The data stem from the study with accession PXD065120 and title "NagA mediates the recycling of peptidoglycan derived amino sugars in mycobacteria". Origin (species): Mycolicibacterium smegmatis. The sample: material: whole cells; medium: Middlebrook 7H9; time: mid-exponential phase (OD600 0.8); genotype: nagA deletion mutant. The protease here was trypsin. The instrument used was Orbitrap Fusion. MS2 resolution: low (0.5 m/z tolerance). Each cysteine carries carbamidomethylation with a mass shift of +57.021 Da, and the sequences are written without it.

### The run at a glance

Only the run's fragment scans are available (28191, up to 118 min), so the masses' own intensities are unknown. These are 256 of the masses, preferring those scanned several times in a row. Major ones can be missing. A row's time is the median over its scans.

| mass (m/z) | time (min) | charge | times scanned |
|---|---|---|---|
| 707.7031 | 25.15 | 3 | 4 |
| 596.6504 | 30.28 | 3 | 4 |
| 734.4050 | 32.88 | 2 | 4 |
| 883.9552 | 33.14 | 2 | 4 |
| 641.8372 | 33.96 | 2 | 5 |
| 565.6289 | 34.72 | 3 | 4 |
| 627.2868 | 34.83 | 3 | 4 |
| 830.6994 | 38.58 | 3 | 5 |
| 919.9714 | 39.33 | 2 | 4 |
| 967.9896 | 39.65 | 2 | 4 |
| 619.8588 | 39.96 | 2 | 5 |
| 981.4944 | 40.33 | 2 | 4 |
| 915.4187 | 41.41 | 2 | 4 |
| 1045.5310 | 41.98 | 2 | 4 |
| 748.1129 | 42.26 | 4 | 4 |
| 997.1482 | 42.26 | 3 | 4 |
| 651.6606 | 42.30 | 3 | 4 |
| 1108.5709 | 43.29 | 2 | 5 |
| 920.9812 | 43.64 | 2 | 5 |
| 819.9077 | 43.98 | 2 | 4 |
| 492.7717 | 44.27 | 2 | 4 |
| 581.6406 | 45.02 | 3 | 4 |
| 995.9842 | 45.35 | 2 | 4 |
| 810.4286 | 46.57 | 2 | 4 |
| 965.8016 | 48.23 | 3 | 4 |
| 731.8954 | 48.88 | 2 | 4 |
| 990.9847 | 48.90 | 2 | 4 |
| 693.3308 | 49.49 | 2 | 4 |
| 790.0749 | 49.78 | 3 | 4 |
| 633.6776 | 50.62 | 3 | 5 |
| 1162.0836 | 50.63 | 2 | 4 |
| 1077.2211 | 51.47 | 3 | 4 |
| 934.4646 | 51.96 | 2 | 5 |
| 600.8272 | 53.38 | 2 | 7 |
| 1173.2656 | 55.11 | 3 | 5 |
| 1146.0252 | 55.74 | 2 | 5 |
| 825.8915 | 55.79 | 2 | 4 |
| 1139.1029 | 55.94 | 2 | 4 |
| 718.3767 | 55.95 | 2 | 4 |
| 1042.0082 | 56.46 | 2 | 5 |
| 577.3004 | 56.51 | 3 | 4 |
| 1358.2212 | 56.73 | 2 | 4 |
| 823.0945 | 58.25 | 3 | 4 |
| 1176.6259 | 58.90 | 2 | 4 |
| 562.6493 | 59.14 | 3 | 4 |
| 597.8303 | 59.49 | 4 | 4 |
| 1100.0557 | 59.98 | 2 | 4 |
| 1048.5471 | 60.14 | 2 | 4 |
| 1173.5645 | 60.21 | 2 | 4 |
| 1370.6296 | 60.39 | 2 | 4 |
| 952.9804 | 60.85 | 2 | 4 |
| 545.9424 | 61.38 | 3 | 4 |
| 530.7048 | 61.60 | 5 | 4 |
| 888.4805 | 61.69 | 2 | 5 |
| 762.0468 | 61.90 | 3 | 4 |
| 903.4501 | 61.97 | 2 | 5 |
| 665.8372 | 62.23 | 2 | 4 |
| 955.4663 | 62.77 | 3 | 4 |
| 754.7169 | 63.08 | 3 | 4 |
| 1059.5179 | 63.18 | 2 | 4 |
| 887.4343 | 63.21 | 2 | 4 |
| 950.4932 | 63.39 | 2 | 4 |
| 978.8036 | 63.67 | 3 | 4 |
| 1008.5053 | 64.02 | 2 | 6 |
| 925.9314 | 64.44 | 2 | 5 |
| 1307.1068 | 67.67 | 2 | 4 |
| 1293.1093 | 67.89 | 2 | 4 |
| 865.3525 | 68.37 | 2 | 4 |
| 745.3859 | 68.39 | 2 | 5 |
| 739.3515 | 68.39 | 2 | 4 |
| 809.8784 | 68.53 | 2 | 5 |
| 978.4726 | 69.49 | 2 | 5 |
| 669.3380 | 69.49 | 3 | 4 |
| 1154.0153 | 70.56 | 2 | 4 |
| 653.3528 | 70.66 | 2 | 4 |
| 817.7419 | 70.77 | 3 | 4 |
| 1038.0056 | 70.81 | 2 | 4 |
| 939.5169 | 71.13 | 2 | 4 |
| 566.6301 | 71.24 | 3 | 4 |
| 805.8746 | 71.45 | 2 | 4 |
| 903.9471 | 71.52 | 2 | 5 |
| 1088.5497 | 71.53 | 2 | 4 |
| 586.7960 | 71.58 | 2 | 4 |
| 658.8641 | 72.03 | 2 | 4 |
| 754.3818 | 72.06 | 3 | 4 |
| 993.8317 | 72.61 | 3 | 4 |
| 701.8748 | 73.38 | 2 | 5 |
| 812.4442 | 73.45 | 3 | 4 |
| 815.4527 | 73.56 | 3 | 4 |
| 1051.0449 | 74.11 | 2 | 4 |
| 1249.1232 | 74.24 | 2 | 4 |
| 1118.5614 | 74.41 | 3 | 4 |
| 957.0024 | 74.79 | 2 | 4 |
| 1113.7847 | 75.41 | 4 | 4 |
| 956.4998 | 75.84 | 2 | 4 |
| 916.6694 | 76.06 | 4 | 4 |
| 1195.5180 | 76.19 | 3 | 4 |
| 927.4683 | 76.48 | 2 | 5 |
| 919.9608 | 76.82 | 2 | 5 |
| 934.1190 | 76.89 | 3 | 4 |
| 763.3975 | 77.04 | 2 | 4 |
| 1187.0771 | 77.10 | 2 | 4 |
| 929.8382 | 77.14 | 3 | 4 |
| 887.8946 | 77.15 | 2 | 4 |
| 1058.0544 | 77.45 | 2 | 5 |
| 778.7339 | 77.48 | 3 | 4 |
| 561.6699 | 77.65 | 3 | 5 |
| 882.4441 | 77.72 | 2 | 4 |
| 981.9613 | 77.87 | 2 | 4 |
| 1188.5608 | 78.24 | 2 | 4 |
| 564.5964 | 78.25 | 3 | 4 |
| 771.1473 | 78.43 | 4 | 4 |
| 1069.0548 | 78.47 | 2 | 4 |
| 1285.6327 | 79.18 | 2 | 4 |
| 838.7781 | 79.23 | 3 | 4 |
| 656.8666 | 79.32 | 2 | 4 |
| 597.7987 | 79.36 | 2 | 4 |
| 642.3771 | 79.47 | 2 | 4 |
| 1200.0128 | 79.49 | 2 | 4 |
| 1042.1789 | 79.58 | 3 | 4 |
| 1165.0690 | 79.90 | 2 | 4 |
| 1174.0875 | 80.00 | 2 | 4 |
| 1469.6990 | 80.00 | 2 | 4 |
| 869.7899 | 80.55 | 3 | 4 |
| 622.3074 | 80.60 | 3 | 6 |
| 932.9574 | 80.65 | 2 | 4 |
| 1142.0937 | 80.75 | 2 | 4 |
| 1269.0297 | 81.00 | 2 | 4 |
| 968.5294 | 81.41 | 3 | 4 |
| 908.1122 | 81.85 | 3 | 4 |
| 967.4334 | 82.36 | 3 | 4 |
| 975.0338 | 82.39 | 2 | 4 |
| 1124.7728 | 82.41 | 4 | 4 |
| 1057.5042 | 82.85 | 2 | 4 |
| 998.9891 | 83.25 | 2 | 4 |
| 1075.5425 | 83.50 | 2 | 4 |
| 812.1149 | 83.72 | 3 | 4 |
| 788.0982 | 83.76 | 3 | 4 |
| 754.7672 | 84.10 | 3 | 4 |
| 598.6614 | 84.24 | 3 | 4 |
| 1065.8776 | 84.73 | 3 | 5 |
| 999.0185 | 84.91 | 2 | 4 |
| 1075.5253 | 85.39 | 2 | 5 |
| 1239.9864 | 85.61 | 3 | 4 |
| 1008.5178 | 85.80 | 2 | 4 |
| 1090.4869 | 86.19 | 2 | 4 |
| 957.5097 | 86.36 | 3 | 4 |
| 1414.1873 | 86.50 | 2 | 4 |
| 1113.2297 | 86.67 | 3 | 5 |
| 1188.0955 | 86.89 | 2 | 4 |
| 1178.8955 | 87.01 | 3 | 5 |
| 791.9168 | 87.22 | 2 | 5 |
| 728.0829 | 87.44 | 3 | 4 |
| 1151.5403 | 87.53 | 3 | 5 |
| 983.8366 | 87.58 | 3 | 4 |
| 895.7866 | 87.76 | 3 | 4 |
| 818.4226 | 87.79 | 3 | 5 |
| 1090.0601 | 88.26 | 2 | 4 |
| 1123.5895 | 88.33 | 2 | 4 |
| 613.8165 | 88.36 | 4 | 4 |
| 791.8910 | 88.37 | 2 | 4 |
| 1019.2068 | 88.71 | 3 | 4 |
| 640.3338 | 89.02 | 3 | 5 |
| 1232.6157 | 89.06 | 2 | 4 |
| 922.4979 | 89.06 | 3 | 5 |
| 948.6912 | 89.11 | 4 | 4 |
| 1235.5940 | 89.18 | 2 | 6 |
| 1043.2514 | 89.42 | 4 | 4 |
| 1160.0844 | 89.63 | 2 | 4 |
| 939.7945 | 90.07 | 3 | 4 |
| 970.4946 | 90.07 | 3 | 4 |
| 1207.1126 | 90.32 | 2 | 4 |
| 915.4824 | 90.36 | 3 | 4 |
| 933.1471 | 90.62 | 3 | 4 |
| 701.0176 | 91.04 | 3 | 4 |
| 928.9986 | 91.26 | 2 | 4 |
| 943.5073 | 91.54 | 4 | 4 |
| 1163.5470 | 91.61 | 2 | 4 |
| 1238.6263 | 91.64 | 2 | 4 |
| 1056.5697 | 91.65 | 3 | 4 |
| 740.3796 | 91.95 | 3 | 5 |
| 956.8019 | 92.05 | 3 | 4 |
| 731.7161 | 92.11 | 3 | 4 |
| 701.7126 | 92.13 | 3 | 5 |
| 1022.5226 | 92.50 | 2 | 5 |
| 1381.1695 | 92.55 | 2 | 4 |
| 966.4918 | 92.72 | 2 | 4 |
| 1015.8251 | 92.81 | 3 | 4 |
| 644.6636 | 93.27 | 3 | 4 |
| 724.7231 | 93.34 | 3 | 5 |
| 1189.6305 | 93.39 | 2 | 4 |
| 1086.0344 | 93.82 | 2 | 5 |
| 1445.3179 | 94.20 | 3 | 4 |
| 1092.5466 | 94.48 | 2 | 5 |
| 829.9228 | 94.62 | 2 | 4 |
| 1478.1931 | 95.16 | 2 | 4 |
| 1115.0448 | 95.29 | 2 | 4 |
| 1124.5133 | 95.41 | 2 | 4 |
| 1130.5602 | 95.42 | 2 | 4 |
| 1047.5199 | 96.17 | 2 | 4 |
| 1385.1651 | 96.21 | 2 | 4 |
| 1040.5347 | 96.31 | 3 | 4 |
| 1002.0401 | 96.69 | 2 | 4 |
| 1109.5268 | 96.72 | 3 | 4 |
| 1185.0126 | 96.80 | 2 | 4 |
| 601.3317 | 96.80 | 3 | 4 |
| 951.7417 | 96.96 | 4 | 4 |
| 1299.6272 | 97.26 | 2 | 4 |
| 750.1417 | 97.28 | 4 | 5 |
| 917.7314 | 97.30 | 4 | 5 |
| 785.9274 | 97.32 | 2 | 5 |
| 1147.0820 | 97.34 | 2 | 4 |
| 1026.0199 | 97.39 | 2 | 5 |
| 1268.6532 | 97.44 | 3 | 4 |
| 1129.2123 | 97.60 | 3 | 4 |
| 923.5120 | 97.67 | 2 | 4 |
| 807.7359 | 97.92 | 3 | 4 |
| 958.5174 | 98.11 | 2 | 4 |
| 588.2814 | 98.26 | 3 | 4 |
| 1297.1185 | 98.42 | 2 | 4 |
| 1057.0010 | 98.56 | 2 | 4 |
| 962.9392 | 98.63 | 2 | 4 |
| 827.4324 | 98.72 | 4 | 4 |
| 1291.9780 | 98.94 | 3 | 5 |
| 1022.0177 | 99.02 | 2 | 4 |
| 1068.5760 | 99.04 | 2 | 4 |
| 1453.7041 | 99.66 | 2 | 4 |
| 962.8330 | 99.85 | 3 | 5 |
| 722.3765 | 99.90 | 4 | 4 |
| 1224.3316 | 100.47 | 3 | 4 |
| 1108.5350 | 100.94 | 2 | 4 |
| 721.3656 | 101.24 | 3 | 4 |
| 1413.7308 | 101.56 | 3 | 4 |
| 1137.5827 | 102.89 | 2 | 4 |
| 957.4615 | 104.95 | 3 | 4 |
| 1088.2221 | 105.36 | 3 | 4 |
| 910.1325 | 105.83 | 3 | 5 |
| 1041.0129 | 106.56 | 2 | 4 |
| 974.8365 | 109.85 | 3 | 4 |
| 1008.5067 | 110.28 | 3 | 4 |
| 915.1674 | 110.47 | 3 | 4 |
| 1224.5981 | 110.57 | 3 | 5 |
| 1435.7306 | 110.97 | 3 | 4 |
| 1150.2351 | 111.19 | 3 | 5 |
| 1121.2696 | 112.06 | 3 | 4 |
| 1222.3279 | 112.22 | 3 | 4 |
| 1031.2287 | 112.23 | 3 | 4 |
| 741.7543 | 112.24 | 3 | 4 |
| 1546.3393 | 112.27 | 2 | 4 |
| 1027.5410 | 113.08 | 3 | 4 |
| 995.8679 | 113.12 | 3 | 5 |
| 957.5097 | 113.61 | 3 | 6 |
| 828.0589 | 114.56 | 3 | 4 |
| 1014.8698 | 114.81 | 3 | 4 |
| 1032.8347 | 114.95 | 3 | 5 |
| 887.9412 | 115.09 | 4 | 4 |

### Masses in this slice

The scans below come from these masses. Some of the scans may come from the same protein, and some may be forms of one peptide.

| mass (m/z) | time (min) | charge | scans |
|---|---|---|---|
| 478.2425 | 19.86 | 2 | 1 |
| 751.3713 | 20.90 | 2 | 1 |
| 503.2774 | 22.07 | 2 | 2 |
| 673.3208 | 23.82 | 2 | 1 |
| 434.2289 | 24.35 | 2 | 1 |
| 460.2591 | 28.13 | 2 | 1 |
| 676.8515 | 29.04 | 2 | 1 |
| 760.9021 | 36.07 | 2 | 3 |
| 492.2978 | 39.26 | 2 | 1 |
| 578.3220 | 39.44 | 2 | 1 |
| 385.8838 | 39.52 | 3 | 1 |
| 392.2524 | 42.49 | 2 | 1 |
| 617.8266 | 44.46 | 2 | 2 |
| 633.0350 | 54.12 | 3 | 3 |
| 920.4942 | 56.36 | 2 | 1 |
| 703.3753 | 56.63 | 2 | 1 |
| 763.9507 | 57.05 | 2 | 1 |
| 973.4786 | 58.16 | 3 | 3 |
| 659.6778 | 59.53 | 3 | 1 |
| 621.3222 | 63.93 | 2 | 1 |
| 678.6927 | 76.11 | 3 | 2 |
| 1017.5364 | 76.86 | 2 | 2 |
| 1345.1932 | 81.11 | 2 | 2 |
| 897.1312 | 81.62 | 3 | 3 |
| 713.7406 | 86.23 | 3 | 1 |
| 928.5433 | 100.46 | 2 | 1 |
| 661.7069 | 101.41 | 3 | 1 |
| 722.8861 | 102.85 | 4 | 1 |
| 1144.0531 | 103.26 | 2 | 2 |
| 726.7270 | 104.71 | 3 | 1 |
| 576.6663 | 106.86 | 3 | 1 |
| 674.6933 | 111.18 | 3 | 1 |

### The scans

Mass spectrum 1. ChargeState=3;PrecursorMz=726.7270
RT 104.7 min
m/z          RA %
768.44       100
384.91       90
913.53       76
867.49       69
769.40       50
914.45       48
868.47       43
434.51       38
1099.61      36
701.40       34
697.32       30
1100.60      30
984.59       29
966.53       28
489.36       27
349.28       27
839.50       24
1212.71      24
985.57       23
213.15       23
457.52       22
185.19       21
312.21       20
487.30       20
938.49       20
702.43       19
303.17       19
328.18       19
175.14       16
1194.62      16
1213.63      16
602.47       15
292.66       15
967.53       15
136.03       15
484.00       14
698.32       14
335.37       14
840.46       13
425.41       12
Fragment ions: 175.14 (y(1)) | 292.66 (b(6)²⁺) | 303.17 (y(3)) | 349.28 (b(7)²⁺) | 384.91 (b(8)²⁺) | 434.51 (b(9)²⁺) | 457.52 (y(8)²⁺) | 484.00 (b(10)²⁺) | 487.30 (b(5)) | 489.36 (y(4)) | 602.47 (y(5)) | 697.32 (b(7)) | 698.32 (b(7) 13C) | 701.40 (y(6)) | 702.43 (y(6) 13C) | 768.44 (b(8)) | 769.40 (b(8) 13C) | 839.50 (a(9)) | 867.49 (b(9)) | 868.47 (b(9) 13C) | 913.53 (y(8)) | 914.45 (y(8) 13C) | 938.49 (b(18)²⁺) | 966.53 (b(10) or y(9)-H2O) | 984.59 (y(9)) | 985.57 (y(9) 13C) | 1099.61 (y(10)) | 1100.60 (y(10) 13C) | 1194.62 (b(12) or y(11)-H2O) | 1212.71 (y(11)) | 1213.63 (y(11) 13C)
Match: RDASGPLAVVLDAPDVLWAGR (prob. 0.99)
Source protein: Fatty acid synthase (MSMEI_4637, I7GCU8)

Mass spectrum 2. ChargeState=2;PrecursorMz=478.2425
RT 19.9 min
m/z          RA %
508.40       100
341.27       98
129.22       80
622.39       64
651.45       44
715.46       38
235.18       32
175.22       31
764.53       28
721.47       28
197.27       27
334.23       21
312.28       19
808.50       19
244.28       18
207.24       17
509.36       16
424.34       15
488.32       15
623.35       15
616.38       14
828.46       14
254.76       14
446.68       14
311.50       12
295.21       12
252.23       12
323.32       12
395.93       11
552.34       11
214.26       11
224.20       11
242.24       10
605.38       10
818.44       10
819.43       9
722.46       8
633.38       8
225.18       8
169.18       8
Fragment ions: 175.22 (y(1)) | 207.24 (a(2)) | 235.18 (b(2)) | 254.76 (y(4)²⁺) | 295.21 (y(2)-NH3) | 312.28 (y(2)) | 334.23 (b(3)) | 508.40 (y(4)) | 509.36 (y(4) 13C) | 605.38 (y(5)-NH3) | 616.38 (a(6)) | 622.39 (y(5)) | 623.35 (y(5) 13C) | 721.47 (y(6)) | 722.46 (y(6) 13C) | 808.50 (y(7))
Match: M[Oxidation]SVNPVHR (prob. 0.99)
Source protein: Fatty acid synthase (MSMEI_4637, I7GCU8)

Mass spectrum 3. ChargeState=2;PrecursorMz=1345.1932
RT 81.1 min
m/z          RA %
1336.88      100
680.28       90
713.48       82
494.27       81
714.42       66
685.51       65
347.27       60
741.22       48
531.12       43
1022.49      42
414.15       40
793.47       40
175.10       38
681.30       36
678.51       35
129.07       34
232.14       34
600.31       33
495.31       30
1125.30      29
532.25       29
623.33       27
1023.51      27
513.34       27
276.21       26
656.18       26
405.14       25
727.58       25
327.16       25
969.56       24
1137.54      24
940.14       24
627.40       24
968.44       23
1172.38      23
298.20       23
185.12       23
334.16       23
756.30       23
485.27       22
Fragment ions: 129.07 (a(1) or y(1)-H2O) | 276.21 (y(2)) | 327.16 (b(3)) | 347.27 (y(3)) | 414.15 (b(4)) | 485.27 (a(5)) | 494.27 (y(4)) | 513.34 (b(5)) | 600.31 (b(6)) | 623.33 (y(5)) | 680.28 (y(6)) | 681.30 (y(6) 13C) | 685.51 (a(7)) | 713.48 (b(7)) | 727.58 (b(17)²⁺) | 793.47 (y(7)) | 968.44 (b(10)) | 1022.49 (y(10)) | 1023.51 (y(10) 13C) | 1137.54 (y(11)) | 1172.38 (b(26)²⁺)
Match: RGISVSLPSAGGASGGVVDSAALGEFAEK (prob. 0.99)
Source protein: Fatty acid synthase (MSMEI_4637, I7GCU8)

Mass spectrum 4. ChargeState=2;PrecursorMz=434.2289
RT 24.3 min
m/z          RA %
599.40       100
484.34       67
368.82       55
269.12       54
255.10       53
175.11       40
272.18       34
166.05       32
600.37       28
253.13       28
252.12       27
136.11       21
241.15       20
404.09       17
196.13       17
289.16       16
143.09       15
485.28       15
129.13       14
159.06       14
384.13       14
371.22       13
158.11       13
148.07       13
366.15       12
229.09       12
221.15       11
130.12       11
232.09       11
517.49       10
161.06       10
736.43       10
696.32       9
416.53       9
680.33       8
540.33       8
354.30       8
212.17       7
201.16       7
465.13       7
Fragment ions: 158.11 (y(1)-NH3) | 175.11 (y(1)) | 241.15 (a(2)) | 269.12 (b(2)) | 272.18 (y(2)) | 366.15 (b(3)-H2O) | 368.82 (y(6)²⁺) | 371.22 (y(3)) | 384.13 (b(3)) | 484.34 (y(4)) | 485.28 (y(4) 13C) | 599.40 (y(5)) | 600.37 (y(5) 13C) | 736.43 (y(6))
Match: MHDIVPR (prob. 0.99)
Source protein: Fatty acid synthase (MSMEI_4637, I7GCU8)

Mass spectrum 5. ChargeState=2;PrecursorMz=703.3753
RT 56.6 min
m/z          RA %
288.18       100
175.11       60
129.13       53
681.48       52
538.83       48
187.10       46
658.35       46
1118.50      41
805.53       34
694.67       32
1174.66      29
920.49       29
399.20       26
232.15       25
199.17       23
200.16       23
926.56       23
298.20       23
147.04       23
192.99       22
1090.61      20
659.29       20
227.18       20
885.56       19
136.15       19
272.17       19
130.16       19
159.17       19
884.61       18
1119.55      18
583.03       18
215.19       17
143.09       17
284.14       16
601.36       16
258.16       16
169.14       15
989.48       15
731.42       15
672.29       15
Fragment ions: 175.11 (y(1)) | 187.10 (a(2)) | 215.19 (b(2)) | 288.18 (y(2)) | 399.20 (y(3)-H2O) | 538.83 (y(8)²⁺) | 601.36 (b(5)) | 658.35 (y(5)) | 659.29 (y(5) 13C) | 694.67 (p-H2O²⁺) | 731.42 (b(6)-NH3) | 805.53 (y(6)) | 920.49 (y(7)) | 989.48 (b(8)) | 1118.50 (b(9)) | 1119.55 (b(9) 13C) | 1174.66 (y(9)-NH3)
Match: TLDRDFIQEIR (prob. 0.99)
Source protein: Fatty acid synthase (MSMEI_4637, I7GCU8)

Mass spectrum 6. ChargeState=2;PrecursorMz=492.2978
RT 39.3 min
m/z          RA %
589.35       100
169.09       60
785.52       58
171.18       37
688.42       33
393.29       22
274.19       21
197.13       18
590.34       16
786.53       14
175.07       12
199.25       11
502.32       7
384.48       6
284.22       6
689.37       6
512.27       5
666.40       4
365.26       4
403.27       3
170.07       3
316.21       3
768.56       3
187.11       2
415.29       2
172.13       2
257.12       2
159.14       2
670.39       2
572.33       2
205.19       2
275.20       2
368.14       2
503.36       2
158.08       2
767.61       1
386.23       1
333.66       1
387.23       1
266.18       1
Fragment ions: 171.18 (a(2)) | 175.07 (y(1)) | 199.25 (b(2)) | 257.12 (y(2)-NH3) | 274.19 (y(2)) | 393.29 (y(7)²⁺) | 403.27 (y(3)) | 502.32 (y(4)) | 503.36 (y(4) 13C) | 572.33 (y(5)-NH3) | 589.35 (y(5)) | 590.34 (y(5) 13C) | 670.39 (y(6)-H2O) | 688.42 (y(6)) | 689.37 (y(6) 13C) | 785.52 (y(7)) | 786.53 (y(7) 13C)
Match: VVPVSVEVR (prob. 0.99)
Source protein: Fatty acid synthase (MSMEI_4637, I7GCU8)

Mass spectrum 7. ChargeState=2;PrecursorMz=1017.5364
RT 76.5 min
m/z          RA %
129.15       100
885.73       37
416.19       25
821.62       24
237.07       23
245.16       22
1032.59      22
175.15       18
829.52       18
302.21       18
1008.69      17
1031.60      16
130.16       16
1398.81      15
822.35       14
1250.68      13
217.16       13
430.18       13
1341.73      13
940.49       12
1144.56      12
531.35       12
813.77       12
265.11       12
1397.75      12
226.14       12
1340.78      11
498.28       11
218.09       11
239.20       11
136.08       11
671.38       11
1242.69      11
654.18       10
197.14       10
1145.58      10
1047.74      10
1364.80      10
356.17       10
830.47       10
Fragment ions: 136.08 (immonium Y) | 175.15 (y(1)) | 237.07 (a(2)) | 265.11 (b(2)) | 416.19 (y(3)) | 531.35 (y(4)) | 821.62 (y(15)²⁺) | 829.52 (y(7)) | 830.47 (y(7) 13C) | 885.73 (y(16)²⁺) | 1008.69 (p-H2O²⁺) | 1031.60 (y(9)) | 1144.56 (y(10)) | 1145.58 (y(10) 13C) | 1340.78 (y(12)) | 1397.75 (y(13))
Match: TYKPFGPVLSDAINDQLR (prob. 0.99)
Source protein: Fatty acid synthase (MSMEI_4637, I7GCU8)

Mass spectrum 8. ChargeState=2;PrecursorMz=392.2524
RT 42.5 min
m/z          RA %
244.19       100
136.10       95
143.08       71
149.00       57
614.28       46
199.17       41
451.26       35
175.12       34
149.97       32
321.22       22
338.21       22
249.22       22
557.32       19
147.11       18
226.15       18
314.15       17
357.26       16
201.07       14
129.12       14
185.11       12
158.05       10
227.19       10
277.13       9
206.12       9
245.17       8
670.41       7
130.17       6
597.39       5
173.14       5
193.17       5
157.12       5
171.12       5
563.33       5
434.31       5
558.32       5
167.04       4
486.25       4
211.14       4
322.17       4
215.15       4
Fragment ions: 129.12 (y(1)-H2O) | 147.11 (y(1)) | 199.17 (a(2)) | 226.15 (y(2)-H2O) | 244.19 (y(2)) | 357.26 (y(3)) | 486.25 (y(4)) | 557.32 (y(5)) | 558.32 (y(5) 13C) | 670.41 (y(6))
Match: LLAELPK (prob. 0.99)
Source protein: Fatty acid synthase (MSMEI_4637, I7GCU8)

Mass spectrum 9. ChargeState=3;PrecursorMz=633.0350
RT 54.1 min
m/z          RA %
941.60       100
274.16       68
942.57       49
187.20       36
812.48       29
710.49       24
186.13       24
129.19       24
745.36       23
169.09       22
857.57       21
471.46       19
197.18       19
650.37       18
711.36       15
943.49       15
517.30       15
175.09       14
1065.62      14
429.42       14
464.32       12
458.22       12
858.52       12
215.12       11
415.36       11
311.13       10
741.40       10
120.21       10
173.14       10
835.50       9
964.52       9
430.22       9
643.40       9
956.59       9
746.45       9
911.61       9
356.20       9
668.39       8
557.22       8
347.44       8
Fragment ions: 120.21 (immonium F) | 175.09 (y(1)) | 187.20 (a(2)) | 197.18 (b(2)-H2O) | 215.12 (b(2)) | 274.16 (y(2)) | 347.44 (y(9)³⁺) | 356.20 (b(7)²⁺) | 429.42 (b(8)²⁺) | 471.46 (y(8)²⁺) | 517.30 (y(4)) | 710.49 (b(7)) | 745.36 (y(6)) | 746.45 (y(6) 13C) | 812.48 (b(15)²⁺) | 857.57 (b(8)) | 858.52 (b(8) 13C) | 941.60 (y(8)) | 942.57 (y(8) 13C) | 956.59 (b(9))
Match: TLGKPVNFVPVIDKDVR (prob. 0.99)
Source protein: Fatty acid synthase (MSMEI_4637, I7GCU8)

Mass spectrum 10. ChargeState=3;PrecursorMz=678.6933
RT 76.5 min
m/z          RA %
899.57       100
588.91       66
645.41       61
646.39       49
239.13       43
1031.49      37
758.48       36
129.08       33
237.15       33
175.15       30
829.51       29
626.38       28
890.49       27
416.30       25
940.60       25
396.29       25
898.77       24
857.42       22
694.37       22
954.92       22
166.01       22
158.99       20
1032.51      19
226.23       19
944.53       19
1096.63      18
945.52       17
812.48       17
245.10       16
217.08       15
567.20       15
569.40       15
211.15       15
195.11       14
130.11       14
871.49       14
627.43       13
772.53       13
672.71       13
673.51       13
The same neutral mass as scan 7, in a different charge state and at about the same time. The peaks in common include that scan's y(1), y(3), y(7) and y(9).
Fragment ions: 175.15 (y(1)) | 237.15 (a(2)) | 396.29 (b(7)²⁺) | 416.30 (y(3)) | 645.41 (y(5)) | 672.71 (p-H2O³⁺) | 694.37 (b(6)) | 758.48 (y(6)) | 812.48 (y(7)-NH3 or y(15)-H2O²⁺) | 829.51 (y(7)) | 890.49 (b(8)) | 944.53 (y(8)) | 1031.49 (y(9)) | 1032.51 (y(9) 13C)
Match: TYKPFGPVLSDAINDQLR (prob. 0.99)
Source protein: Fatty acid synthase (MSMEI_4637, I7GCU8)

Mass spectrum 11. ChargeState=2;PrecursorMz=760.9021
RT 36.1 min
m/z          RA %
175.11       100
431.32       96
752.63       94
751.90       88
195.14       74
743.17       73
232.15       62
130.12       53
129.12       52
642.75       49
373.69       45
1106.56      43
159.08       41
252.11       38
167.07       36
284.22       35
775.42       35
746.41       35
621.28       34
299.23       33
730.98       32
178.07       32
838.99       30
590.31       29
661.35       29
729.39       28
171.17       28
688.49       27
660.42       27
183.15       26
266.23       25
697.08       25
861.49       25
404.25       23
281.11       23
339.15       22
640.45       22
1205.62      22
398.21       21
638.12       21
Fragment ions: 159.08 (immonium W) | 175.11 (y(1)) | 183.15 (b(2)-NH3) | 281.11 (b(3)-H2O) | 299.23 (b(3)) | 373.69 (y(6)²⁺) | 398.21 (b(4)) | 404.25 (y(4)) | 431.32 (y(7)²⁺) | 590.31 (y(5)) | 660.42 (b(6)) | 661.35 (y(11)²⁺) | 697.08 (y(12)²⁺) | 729.39 (y(6)-NH3) | 746.41 (y(6)) | 751.90 (p-H2O²⁺) | 775.42 (b(7)) | 861.49 (y(7)) | 1205.62 (y(10)-NH3)
Match: KAVVFDDRWASAR (prob. 0.99)
Source protein: Fatty acid synthase (MSMEI_4637, I7GCU8)

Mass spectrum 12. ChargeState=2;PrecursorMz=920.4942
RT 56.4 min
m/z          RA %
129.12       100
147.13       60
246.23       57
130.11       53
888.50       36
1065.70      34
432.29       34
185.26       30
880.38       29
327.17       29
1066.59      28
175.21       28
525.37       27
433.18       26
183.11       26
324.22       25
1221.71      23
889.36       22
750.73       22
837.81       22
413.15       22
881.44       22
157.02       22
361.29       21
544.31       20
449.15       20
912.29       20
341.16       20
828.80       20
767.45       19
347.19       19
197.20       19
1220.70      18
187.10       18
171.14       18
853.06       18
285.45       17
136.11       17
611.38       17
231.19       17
Fragment ions: 129.12 (y(1)-H2O) | 147.13 (y(1)) | 185.26 (b(2)) | 246.23 (y(2)) | 361.29 (y(3)) | 432.29 (y(4)) | 525.37 (b(5)) | 828.80 (y(15)²⁺) | 1065.70 (b(10)) | 1066.59 (b(10) 13C)
Match: LAAIRPSQIDLDDADVK (prob. 0.99)
Source protein: Fatty acid synthase (MSMEI_4637, I7GCU8)

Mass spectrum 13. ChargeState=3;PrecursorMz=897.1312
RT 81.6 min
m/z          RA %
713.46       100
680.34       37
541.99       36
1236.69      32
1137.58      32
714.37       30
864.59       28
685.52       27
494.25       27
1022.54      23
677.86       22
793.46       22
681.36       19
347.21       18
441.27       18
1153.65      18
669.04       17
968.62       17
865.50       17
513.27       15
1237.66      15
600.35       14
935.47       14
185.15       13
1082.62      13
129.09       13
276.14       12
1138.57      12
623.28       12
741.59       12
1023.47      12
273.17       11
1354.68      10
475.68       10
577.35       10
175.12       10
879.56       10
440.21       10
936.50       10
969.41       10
Same neutral mass as scan 3, in a different charge state. The peaks in common include scan 3's y(2), y(3), y(4), y(5), y(6), y(7), y(10) and y(11).
Fragment ions: 129.09 (a(1) or y(1)-H2O) | 276.14 (y(2)) | 347.21 (y(3)) | 494.25 (y(4)) | 513.27 (b(5) or b(11)²⁺) | 541.99 (b(12)²⁺) | 577.35 (b(13)²⁺) | 600.35 (b(6)) | 623.28 (y(5)) | 669.04 (b(16)-H2O²⁺) | 677.86 (b(16)²⁺) | 680.34 (y(6)) | 681.36 (y(6) 13C) | 713.46 (b(7)) | 714.37 (b(7) 13C) | 793.46 (y(7)) | 864.59 (y(8)) | 865.50 (y(8) 13C) | 879.56 (b(9)-H2O) | 935.47 (y(9)) | 936.50 (y(9) 13C) | 968.62 (b(10)) | 1022.54 (y(10)) | 1023.47 (y(10) 13C) | 1082.62 (b(12)) | 1137.58 (y(11)) | 1153.65 (b(13)) | 1236.69 (y(12)) | 1237.66 (y(12) 13C) | 1354.68 (b(16))
Match: RGISVSLPSAGGASGGVVDSAALGEFAEK (prob. 0.99)
Source protein: Fatty acid synthase (MSMEI_4637, I7GCU8)

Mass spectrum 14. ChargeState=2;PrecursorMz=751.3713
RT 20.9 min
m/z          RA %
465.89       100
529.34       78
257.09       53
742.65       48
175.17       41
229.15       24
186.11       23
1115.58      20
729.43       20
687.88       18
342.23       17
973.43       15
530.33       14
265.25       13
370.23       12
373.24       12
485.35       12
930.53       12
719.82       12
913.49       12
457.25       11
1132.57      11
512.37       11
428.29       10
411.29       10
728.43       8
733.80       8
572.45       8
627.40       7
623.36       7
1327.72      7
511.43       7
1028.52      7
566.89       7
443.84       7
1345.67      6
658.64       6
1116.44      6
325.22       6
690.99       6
Fragment ions: 175.17 (y(1)) | 186.11 (b(3)) | 229.15 (a(4)) | 257.09 (b(4)) | 342.23 (a(5)) | 370.23 (b(5)) | 411.29 (y(3)-NH3) | 428.29 (y(3)) | 457.25 (b(6)) | 465.89 (y(8)²⁺) | 511.43 (y(4)-H2O) | 512.37 (y(4)-NH3) | 529.34 (y(4)) | 530.33 (y(4) 13C) | 566.89 (y(10)²⁺) | 572.45 (b(7)) | 623.36 (y(11)²⁺) | 627.40 (y(5)-NH3) | 728.43 (y(6)-NH3) | 729.43 (a(9)) | 742.65 (p-H2O²⁺) | 913.49 (y(8)-NH3) | 930.53 (y(8)) | 973.43 (b(11)) | 1028.52 (y(9)-NH3) | 1115.58 (y(10)-NH3) | 1116.44 (y(10)-NH3 13C) | 1132.57 (y(10)) | 1327.72 (b(14))
Match: AGGAISDNATDTPRR (prob. 0.99)
Source protein: Fatty acid synthase (MSMEI_4637, I7GCU8)

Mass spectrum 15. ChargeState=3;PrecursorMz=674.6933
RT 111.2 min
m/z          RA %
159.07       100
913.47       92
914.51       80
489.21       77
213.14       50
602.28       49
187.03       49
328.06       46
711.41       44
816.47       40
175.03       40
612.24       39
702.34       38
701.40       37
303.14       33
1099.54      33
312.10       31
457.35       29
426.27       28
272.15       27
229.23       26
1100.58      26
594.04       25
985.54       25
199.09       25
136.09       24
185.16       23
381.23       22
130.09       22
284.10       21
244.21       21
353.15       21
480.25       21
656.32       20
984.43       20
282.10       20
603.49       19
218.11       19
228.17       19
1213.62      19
Relative to scan 1, the neutral mass is about 156.10 Da lighter. Shared peaks include that scan's y(3), y(4), y(5), y(6), y(8), y(8)²⁺, y(9) and y(10). Shifted by that mass: that scan's b(8) to 612.24 (b(7) here).
Fragment ions: 159.07 (immonium W) | 175.03 (y(1)) | 187.03 (b(2)) | 303.14 (y(3)) | 457.35 (y(8)²⁺) | 489.21 (y(4)) | 602.28 (y(5)) | 612.24 (b(7)) | 656.32 (y(12)²⁺) | 701.40 (y(6)) | 816.47 (y(7)) | 913.47 (y(8)) | 984.43 (y(9)) | 1099.54 (y(10)) | 1100.58 (y(10) 13C)
Match: DASGPLAVVLDAPDVLWAGR (prob. 0.99)
Source protein: Fatty acid synthase (MSMEI_4637, I7GCU8)

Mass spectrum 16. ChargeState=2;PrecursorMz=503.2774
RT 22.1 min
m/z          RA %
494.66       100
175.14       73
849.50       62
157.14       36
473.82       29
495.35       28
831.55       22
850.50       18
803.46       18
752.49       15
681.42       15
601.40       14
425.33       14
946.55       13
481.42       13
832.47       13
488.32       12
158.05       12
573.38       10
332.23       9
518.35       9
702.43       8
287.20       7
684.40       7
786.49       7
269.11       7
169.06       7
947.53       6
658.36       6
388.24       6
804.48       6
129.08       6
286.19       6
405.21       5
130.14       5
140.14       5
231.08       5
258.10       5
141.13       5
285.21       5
Fragment ions: 129.08 (a(1)) | 157.14 (y(1)-H2O) | 175.14 (y(1)) | 286.19 (y(2)-H2O) | 287.20 (y(2)-NH3) | 332.23 (y(5)-H2O²⁺) | 388.24 (y(3)-NH3) | 405.21 (y(3)) | 425.33 (y(7)²⁺) | 488.32 (b(4)) | 494.66 (p-H2O²⁺) | 518.35 (y(4)) | 573.38 (a(5)) | 601.40 (b(5)) | 681.42 (y(5)) | 684.40 (b(6)-H2O) | 702.43 (b(6)) | 752.49 (y(6)) | 803.46 (a(7)) | 831.55 (b(7)) | 849.50 (y(7)) | 850.50 (y(7) 13C)
Match: RPAYITER (prob. 0.99)
Source protein: Fatty acid synthase (MSMEI_4637, I7GCU8)

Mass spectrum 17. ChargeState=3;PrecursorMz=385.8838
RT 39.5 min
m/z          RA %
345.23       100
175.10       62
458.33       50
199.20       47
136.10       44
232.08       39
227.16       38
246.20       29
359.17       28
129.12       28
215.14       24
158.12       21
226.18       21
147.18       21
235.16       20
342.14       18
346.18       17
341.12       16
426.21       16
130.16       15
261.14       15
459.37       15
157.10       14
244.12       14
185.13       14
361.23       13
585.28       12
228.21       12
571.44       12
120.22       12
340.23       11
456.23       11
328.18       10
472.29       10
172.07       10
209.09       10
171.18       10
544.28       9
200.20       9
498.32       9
Fragment ions: 157.10 (y(1)-H2O) | 158.12 (y(1)-NH3) | 175.10 (y(1)) | 215.14 (y(2)-NH3) | 232.08 (y(2)) | 244.12 (b(2)) | 328.18 (y(3)-NH3) | 345.23 (y(3)) | 359.17 (b(3)) | 456.23 (b(4)) | 458.33 (y(4)) | 459.37 (y(4) 13C) | 571.44 (y(5)) | 585.28 (b(5))
Match: DKDPELIIGR (prob. 0.99)
Source protein: Fatty acid synthase (MSMEI_4637, I7GCU8)

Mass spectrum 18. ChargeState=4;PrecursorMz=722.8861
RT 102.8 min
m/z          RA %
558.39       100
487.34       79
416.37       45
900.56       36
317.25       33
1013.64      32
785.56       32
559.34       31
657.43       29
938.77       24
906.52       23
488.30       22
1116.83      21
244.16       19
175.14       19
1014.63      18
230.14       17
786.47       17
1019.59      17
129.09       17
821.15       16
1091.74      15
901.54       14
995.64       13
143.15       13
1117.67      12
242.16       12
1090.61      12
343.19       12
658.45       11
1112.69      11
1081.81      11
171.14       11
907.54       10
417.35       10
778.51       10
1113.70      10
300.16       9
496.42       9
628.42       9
Fragment ions: 175.14 (y(1)) | 230.14 (b(3)) | 244.16 (y(5)²⁺) | 300.16 (y(3)-NH3) | 317.25 (y(3)) | 343.19 (b(4)) | 416.37 (y(4)) | 417.35 (y(4) 13C) | 487.34 (y(5)) | 488.30 (y(5) 13C) | 558.39 (y(6)) | 559.34 (y(6) 13C) | 657.43 (y(7)) | 658.45 (y(7) 13C) | 778.51 (b(9)) | 785.56 (y(9)) | 786.47 (y(9) 13C) | 821.15 (y(17)²⁺) | 900.56 (y(10)) | 901.54 (y(10) 13C) | 906.52 (b(11)) | 907.54 (b(11) 13C) | 938.77 (b(21)²⁺) | 1013.64 (y(11)) | 1014.63 (y(11) 13C) | 1019.59 (b(12)) | 1090.61 (b(13)) | 1091.74 (y(24)²⁺) | 1112.69 (y(12)) | 1113.70 (y(12) 13C) | 1116.83 (b(25)²⁺)
Match: GGDLGGLHAGALASAADVDKVIDGAVAAVAAR (prob. 0.99)
Source protein: Fatty acid synthase (MSMEI_4637, I7GCU8)

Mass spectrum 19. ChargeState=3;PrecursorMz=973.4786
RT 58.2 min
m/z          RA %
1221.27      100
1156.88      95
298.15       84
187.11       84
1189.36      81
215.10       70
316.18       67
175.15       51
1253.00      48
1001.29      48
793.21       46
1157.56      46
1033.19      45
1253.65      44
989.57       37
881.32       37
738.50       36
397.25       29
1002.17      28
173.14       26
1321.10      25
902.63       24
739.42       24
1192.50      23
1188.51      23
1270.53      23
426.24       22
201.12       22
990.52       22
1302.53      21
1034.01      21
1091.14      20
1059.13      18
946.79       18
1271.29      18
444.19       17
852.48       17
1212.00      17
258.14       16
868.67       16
Fragment ions: 175.15 (y(1)) | 187.11 (a(2)) | 215.10 (b(2)) | 298.15 (b(3)-H2O) | 316.18 (b(3)) | 397.25 (b(4)-H2O) | 444.19 (a(5)) | 738.50 (y(6)) | 852.48 (y(7)) | 868.67 (y(24)³⁺) | 881.32 (y(16)²⁺) | 989.57 (y(8)) | 990.52 (y(8) 13C) | 1033.19 (y(18)²⁺) | 1157.56 (b(11)) | 1188.51 (y(21)²⁺) | 1253.00 (y(23)²⁺) | 1302.53 (y(24)²⁺)
Match: DVTVGAPVDM[Oxidation]RPFAVVSGDHNPIHTDR (prob. 0.90)
Source protein: Fatty acid synthase (MSMEI_4637, I7GCU8)

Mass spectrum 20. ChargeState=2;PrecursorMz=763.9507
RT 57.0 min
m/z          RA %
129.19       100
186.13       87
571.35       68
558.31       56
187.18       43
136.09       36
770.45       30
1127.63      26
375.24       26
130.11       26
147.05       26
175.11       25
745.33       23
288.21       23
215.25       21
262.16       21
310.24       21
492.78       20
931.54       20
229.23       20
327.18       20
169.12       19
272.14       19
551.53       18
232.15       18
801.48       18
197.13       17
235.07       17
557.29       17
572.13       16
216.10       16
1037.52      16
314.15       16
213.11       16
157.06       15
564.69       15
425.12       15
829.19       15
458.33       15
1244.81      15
Relative to scan 9, this peptide measures about 370.20 Da lighter. The peaks in common include that scan's b(2). Moved by the same mass: scan 9's y(4) to 147.05 (y(1) here), y(6) to 375.24 (y(3) here), y(8) to 571.35 (y(5) here).
Fragment ions: 129.19 (y(1)-H2O) | 147.05 (y(1)) | 197.13 (b(2)-H2O) | 215.25 (b(2)) | 262.16 (y(2)) | 272.14 (b(3)) | 375.24 (y(3)) | 571.35 (y(5)) | 931.54 (y(8)) | 1127.63 (y(10))
Match: TLGKPVNFVPVIDK (prob. 0.99)
Source protein: Fatty acid synthase (MSMEI_4637, I7GCU8)

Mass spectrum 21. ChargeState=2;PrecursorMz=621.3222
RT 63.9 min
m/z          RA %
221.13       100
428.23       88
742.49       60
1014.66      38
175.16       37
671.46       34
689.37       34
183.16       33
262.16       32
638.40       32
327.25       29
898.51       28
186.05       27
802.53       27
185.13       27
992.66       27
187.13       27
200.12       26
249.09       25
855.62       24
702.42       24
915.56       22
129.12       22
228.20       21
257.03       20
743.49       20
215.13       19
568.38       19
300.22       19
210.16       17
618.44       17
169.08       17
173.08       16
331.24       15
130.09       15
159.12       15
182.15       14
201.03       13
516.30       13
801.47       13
Fragment ions: 175.16 (y(1)) | 215.13 (b(2)) | 516.30 (y(4)) | 702.42 (y(6)) | 801.47 (y(7)) | 898.51 (y(8))
Match: VDEPVGELLDR (prob. 0.90)
Source protein: Fatty acid synthase (MSMEI_4637, I7GCU8)

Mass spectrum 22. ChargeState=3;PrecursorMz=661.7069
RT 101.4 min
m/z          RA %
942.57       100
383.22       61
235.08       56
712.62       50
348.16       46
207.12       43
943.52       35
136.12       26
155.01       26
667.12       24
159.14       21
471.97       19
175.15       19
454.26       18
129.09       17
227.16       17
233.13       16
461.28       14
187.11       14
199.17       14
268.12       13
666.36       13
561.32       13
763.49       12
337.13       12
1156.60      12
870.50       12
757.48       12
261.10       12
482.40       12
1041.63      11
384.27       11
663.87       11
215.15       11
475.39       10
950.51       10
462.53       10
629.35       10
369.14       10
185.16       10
Fragment ions: 175.15 (y(1)) | 207.12 (a(2)) | 235.08 (b(2)) | 348.16 (b(3)) | 461.28 (b(4)) | 471.97 (b(9)²⁺ or y(8)²⁺) | 475.39 (y(13)³⁺) | 561.32 (y(5)) | 663.87 (y(12)²⁺) | 712.62 (y(13)²⁺) | 942.57 (y(8) or b(9)) | 1041.63 (y(9) or b(10)) | 1156.60 (y(10))
Match: SFILVPGIDVPFHSSVLR (prob. 0.99)
Source protein: Fatty acid synthase (MSMEI_4637, I7GCU8)

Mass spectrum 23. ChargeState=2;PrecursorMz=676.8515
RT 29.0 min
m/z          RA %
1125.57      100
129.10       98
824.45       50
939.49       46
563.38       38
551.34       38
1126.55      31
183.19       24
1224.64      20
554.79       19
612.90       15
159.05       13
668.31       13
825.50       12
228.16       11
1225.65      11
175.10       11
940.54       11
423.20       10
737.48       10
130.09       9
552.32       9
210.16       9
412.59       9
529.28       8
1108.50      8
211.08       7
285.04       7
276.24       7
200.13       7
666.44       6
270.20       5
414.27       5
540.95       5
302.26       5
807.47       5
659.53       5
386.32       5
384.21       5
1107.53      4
Fragment ions: 159.05 (immonium W) | 175.10 (y(1)) | 200.13 (a(2)) | 210.16 (b(2)-H2O) | 228.16 (b(2)) | 276.24 (y(2)) | 386.32 (a(3)) | 412.59 (y(7)²⁺) | 414.27 (b(3)) | 423.20 (y(3)) | 529.28 (b(4)) | 551.34 (y(4)) | 552.32 (y(4) 13C) | 563.38 (y(9)²⁺) | 612.90 (y(10)²⁺) | 666.44 (y(5)) | 737.48 (y(6)) | 807.47 (y(7)-NH3) | 824.45 (y(7)) | 825.50 (y(7) 13C) | 939.49 (y(8)) | 940.54 (y(8) 13C) | 1107.53 (y(9)-H2O) | 1108.50 (y(9)-NH3) | 1125.57 (y(9)) | 1126.55 (y(9) 13C) | 1224.64 (y(10)) | 1225.65 (y(10) 13C)
Match: KVWDSADKFTR (prob. 0.99)
Source protein: Fatty acid synthase (MSMEI_4637, I7GCU8)

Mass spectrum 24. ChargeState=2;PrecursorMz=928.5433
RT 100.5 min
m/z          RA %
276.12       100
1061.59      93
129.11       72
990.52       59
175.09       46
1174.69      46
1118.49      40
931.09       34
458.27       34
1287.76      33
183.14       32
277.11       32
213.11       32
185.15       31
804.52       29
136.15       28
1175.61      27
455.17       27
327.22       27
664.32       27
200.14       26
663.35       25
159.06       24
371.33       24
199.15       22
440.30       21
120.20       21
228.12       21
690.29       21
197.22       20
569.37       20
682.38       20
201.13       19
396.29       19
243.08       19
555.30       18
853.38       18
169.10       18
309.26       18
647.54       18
Fragment ions: 120.20 (immonium F) | 159.06 (immonium W) | 175.09 (y(1)) | 200.14 (a(2)) | 228.12 (b(2)) | 309.26 (b(3)-H2O) | 327.22 (b(3)) | 371.33 (y(3)) | 440.30 (b(4) or y(4)-H2O) | 458.27 (y(4)) | 569.37 (b(5)) | 682.38 (b(6)) | 804.52 (y(7)) | 990.52 (y(8)) | 1061.59 (y(9)) | 1174.69 (y(10)) | 1175.61 (y(10) 13C) | 1287.76 (y(11))
Match: KVVIELLAWQFASPVR (prob. 0.99)
Source protein: Fatty acid synthase (MSMEI_4637, I7GCU8)

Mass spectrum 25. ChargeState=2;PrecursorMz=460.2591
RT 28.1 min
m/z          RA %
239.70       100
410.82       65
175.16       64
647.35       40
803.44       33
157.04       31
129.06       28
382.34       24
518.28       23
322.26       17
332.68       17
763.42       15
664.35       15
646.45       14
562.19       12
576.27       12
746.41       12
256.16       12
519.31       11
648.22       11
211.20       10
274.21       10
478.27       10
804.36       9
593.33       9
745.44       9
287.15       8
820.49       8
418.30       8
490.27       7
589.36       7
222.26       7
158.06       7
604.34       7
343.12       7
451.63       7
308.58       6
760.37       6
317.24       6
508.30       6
Fragment ions: 129.06 (a(2)) | 157.04 (b(2)) | 175.16 (y(1)) | 256.16 (b(3)) | 332.68 (y(5)²⁺) | 382.34 (y(6)²⁺) | 410.82 (y(7)²⁺) | 478.27 (y(3)) | 576.27 (y(4)-NH3) | 589.36 (b(6)) | 593.33 (y(4)) | 647.35 (y(5)-NH3) | 648.22 (y(5)-NH3 13C) | 664.35 (y(5)) | 745.44 (b(7)) | 746.41 (y(6)-NH3) | 763.42 (y(6)) | 803.44 (y(7)-NH3) | 804.36 (y(7)-NH3 13C) | 820.49 (y(7))
Match: VGVADFRR (prob. 0.99)
Source protein: Fatty acid synthase (MSMEI_4637, I7GCU8)

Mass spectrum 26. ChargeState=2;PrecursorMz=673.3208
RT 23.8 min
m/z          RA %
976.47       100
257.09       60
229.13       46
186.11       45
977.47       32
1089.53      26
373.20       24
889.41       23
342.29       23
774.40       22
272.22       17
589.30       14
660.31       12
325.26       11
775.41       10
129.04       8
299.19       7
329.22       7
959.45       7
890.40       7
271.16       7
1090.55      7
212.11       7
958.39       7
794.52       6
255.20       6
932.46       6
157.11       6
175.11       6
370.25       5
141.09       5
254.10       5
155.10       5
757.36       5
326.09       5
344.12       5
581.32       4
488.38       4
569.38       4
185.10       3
Relative to scan 14, this peptide measures about 156.10 Da lighter. Shared peaks include scan 14's b(3), b(4), b(5) and y(1). Shifted by that mass: that scan's y(3) to 272.22 (y(2) here), y(4) to 373.20 (y(3) here), y(8) to 774.40 (y(7) here), y(10) to 976.47 (y(9) here).
Fragment ions: 129.04 (b(2)) | 157.11 (y(1)-H2O) | 175.11 (y(1)) | 186.11 (b(3)) | 229.13 (a(4)) | 254.10 (y(2)-H2O) | 255.20 (y(2)-NH3) | 257.09 (b(4)) | 272.22 (y(2)) | 342.29 (a(5)) | 370.25 (b(5)) | 373.20 (y(3)) | 488.38 (y(4)) | 589.30 (y(5)) | 660.31 (y(6)) | 774.40 (y(7)) | 775.41 (y(7) 13C) | 889.41 (y(8)) | 890.40 (y(8) 13C) | 958.39 (y(9)-H2O) | 959.45 (y(9)-NH3) | 976.47 (y(9)) | 977.47 (y(9) 13C) | 1089.53 (y(10)) | 1090.55 (y(10) 13C)
Match: AGGAISDNATDTPR (prob. 0.99)
Source protein: Fatty acid synthase (MSMEI_4637, I7GCU8)

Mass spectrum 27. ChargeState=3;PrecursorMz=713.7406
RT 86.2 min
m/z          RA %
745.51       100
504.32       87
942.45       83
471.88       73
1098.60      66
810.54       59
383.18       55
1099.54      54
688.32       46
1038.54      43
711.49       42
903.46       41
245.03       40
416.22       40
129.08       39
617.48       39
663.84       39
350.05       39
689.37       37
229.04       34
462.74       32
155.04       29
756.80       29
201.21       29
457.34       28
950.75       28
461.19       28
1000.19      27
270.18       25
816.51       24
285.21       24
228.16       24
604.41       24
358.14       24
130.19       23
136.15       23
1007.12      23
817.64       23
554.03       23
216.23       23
Compared with scan 22, this peptide measures about 156.10 Da heavier. The peaks in common include scan 22's y(12)²⁺. Moved by the same mass: scan 22's b(3) to 504.32 (b(4) here), b(4) to 617.48 (b(5) here).
Fragment ions: 129.08 (a(1)) | 216.23 (a(2)) | 270.18 (y(2)-H2O) | 457.34 (y(4)-NH3) | 471.88 (y(8)²⁺) | 504.32 (b(4)) | 617.48 (b(5)) | 663.84 (y(12)²⁺) | 942.45 (y(8)) | 1098.60 (b(10)) | 1099.54 (b(10) 13C)
Match: RSFILVPGIDVPFHSSVLR (prob. 0.90)
Source protein: Fatty acid synthase (MSMEI_4637, I7GCU8)

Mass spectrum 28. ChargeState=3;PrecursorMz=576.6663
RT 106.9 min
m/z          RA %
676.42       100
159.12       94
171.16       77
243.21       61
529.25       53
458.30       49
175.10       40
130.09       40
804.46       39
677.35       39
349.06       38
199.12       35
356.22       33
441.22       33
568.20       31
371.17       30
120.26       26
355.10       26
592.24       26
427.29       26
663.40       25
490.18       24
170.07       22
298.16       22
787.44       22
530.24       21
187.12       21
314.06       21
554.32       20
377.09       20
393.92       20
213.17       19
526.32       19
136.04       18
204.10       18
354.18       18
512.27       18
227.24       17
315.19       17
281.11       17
Against scan 24, the neutral mass is about 128.09 Da lighter. The peaks in common include scan 24's y(1), y(3), y(4) and y(7). Moved by the same mass: scan 24's b(3) to 199.12 (b(2) here), b(5) to 441.22 (b(4) here), b(6) to 554.32 (b(5) here).
Fragment ions: 159.12 (immonium W) | 171.16 (a(2)) | 175.10 (y(1)) | 199.12 (b(2)) | 354.18 (y(3)-NH3) | 371.17 (y(3)) | 393.92 (y(7)-H2O²⁺) | 441.22 (b(4)) | 458.30 (y(4)) | 512.27 (y(5)-NH3) | 526.32 (a(5)) | 529.25 (y(5)) | 530.24 (y(5) 13C) | 554.32 (b(5)) | 676.42 (y(6)) | 677.35 (y(6) 13C) | 804.46 (y(7))
Match: VVIELLAWQFASPVR (prob. 0.99)
Source protein: Fatty acid synthase (MSMEI_4637, I7GCU8)

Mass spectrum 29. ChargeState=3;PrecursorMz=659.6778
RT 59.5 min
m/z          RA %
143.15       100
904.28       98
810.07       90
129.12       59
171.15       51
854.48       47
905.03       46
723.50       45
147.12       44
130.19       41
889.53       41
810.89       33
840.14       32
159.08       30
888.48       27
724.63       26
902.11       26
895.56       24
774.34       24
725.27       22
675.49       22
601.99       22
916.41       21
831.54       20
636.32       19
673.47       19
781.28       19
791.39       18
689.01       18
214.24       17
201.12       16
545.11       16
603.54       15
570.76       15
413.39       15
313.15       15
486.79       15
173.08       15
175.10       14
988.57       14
Fragment ions: 129.12 (y(1)-H2O) | 143.15 (a(2)) | 147.12 (y(1)) | 159.08 (immonium W) | 171.15 (b(2)) | 636.32 (y(16)³⁺) | 723.50 (y(12)²⁺) | 781.28 (y(13)²⁺) | 810.07 (b(14)²⁺) | 854.48 (y(14)²⁺) | 904.28 (y(15)²⁺) | 916.41 (b(16)²⁺) | 988.57 (y(9))
Match: AVVFDDRWASAREDLVK (prob. 0.99)
Source protein: Fatty acid synthase (MSMEI_4637, I7GCU8)

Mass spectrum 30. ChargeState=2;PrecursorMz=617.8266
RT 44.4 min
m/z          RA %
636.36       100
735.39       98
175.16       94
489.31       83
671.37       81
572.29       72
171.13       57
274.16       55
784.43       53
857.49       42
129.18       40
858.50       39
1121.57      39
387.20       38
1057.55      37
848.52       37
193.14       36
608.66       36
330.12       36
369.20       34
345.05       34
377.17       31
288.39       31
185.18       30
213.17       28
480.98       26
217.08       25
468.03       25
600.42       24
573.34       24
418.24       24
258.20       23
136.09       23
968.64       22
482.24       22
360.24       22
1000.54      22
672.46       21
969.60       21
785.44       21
Fragment ions: 171.13 (b(2)) | 175.16 (y(1)) | 258.20 (b(3)) | 369.20 (b(4)-H2O) | 387.20 (b(4)) | 418.24 (y(4)) | 482.24 (b(5)-H2O) | 489.31 (y(5)) | 608.66 (p-H2O²⁺) | 636.36 (y(6)) | 735.39 (y(7)) | 848.52 (y(8)) | 1121.57 (y(11))
Match: IGSELVM[Oxidation]AATAR (prob. 0.99)
Source protein: Fatty acid synthase (MSMEI_4637, I7GCU8)

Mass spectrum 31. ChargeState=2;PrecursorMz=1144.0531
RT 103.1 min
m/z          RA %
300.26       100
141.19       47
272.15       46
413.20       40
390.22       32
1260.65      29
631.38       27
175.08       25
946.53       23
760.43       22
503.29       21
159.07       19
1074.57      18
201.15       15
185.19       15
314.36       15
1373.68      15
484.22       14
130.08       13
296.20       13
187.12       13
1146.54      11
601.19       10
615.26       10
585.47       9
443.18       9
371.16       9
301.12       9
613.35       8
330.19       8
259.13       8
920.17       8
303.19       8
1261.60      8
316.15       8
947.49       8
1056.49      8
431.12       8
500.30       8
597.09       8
Fragment ions: 159.07 (immonium W) | 175.08 (y(1)) | 272.15 (a(2)) | 300.26 (b(2)) | 303.19 (y(2)) | 390.22 (y(3)) | 413.20 (b(3)) | 484.22 (b(4)) | 503.29 (y(4)) | 585.47 (a(5)) | 613.35 (b(5)) | 631.38 (y(5)) | 760.43 (y(6)) | 946.53 (y(7)) | 947.49 (y(7) 13C) | 1056.49 (y(8)-H2O) | 1074.57 (y(8)) | 1260.65 (y(10)) | 1261.60 (y(10) 13C) | 1373.68 (y(11))
Match: LWLAEEGDIDAQWEQLSQR (prob. 0.99)
Source protein: Fatty acid synthase (MSMEI_4637, I7GCU8)

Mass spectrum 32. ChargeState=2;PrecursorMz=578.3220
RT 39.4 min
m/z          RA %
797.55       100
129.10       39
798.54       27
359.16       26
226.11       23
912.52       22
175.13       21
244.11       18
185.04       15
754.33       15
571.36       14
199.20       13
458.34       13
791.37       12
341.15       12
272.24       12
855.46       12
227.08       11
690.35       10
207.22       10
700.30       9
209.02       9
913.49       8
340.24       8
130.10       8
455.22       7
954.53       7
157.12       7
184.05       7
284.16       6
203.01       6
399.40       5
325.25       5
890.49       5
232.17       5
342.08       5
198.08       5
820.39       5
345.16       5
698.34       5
Same neutral mass as scan 17, at another charge and at about the same time. The peaks in common include that scan's b(2), b(3), y(1), y(2), y(3), y(4) and y(5).
Fragment ions: 157.12 (y(1)-H2O) | 175.13 (y(1)) | 226.11 (b(2)-H2O) | 232.17 (y(2)) | 244.11 (b(2)) | 341.15 (b(3)-H2O) | 345.16 (y(3)) | 359.16 (b(3)) | 399.40 (y(7)²⁺) | 458.34 (y(4)) | 571.36 (y(5)) | 698.34 (b(6)) | 700.30 (y(6)) | 797.55 (y(7)) | 798.54 (y(7) 13C) | 912.52 (y(8)) | 913.49 (y(8) 13C)
Match: DKDPELIIGR (prob. 0.99)
Source protein: Fatty acid synthase (MSMEI_4637, I7GCU8)

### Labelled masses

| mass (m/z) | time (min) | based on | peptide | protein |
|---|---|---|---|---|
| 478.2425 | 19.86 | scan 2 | M[Oxidation]SVNPVHR | Fatty acid synthase (I7GCU8) |
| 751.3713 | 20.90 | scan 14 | AGGAISDNATDTPRR | Fatty acid synthase (I7GCU8) |
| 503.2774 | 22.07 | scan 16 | RPAYITER | Fatty acid synthase (I7GCU8) |
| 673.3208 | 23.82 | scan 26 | AGGAISDNATDTPR | Fatty acid synthase (I7GCU8) |
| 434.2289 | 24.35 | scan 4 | MHDIVPR | Fatty acid synthase (I7GCU8) |
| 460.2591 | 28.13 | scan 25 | VGVADFRR | Fatty acid synthase (I7GCU8) |
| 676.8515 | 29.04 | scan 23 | KVWDSADKFTR | Fatty acid synthase (I7GCU8) |
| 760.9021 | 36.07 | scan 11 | KAVVFDDRWASAR | Fatty acid synthase (I7GCU8) |
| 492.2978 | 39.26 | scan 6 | VVPVSVEVR | Fatty acid synthase (I7GCU8) |
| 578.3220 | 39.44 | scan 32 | DKDPELIIGR | Fatty acid synthase (I7GCU8) |
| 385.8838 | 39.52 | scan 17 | DKDPELIIGR | Fatty acid synthase (I7GCU8) |
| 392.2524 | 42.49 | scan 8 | LLAELPK | Fatty acid synthase (I7GCU8) |
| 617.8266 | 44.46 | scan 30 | IGSELVM[Oxidation]AATAR | Fatty acid synthase (I7GCU8) |
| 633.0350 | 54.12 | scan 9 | TLGKPVNFVPVIDKDVR | Fatty acid synthase (I7GCU8) |
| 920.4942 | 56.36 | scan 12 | LAAIRPSQIDLDDADVK | Fatty acid synthase (I7GCU8) |
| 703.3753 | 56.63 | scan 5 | TLDRDFIQEIR | Fatty acid synthase (I7GCU8) |
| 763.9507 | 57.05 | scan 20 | TLGKPVNFVPVIDK | Fatty acid synthase (I7GCU8) |
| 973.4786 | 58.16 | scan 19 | DVTVGAPVDM[Oxidation]RPFAVVSGDHNPIHTDR | Fatty acid synthase (I7GCU8) |
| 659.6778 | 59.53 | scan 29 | AVVFDDRWASAREDLVK | Fatty acid synthase (I7GCU8) |
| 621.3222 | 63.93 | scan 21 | VDEPVGELLDR | Fatty acid synthase (I7GCU8) |
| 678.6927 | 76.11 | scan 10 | TYKPFGPVLSDAINDQLR | Fatty acid synthase (I7GCU8) |
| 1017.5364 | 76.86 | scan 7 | TYKPFGPVLSDAINDQLR | Fatty acid synthase (I7GCU8) |
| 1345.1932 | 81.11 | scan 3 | RGISVSLPSAGGASGGVVDSAALGEFAEK | Fatty acid synthase (I7GCU8) |
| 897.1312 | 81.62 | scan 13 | RGISVSLPSAGGASGGVVDSAALGEFAEK | Fatty acid synthase (I7GCU8) |
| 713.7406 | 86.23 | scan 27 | RSFILVPGIDVPFHSSVLR | Fatty acid synthase (I7GCU8) |
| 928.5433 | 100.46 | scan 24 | KVVIELLAWQFASPVR | Fatty acid synthase (I7GCU8) |
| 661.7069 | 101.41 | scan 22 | SFILVPGIDVPFHSSVLR | Fatty acid synthase (I7GCU8) |
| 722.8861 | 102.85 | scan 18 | GGDLGGLHAGALASAADVDKVIDGAVAAVAAR | Fatty acid synthase (I7GCU8) |
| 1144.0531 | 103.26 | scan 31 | LWLAEEGDIDAQWEQLSQR | Fatty acid synthase (I7GCU8) |
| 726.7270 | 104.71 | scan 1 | RDASGPLAVVLDAPDVLWAGR | Fatty acid synthase (I7GCU8) |
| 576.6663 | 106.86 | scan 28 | VVIELLAWQFASPVR | Fatty acid synthase (I7GCU8) |
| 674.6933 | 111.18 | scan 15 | DASGPLAVVLDAPDVLWAGR | Fatty acid synthase (I7GCU8) |

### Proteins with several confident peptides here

- Scans 1, 2, 3, 4, 5, 6, 7, 8, 9, 10, 11, 12, 13, 14, 15, 16, 17, 18, 19, 20, 21, 22, 23, 24, 25, 26, 27, 28, 29, 30, 31 and 32: 29 peptides of Fatty acid synthase (MSMEI_4637, I7GCU8). These scans cover residues 852-868, 904-914, 941-969, 1141-1147, 1169-1177, 1209-1223, 1227-1253, 1331-1342, 1375-1385, 1484-1490, 1500-1516, 1569-1595, 1604-1613, 1624-1634, 1663-1678, 1868-1885, 1894-1901, 1932-1992 and 2052-2088 of its 3089 residues.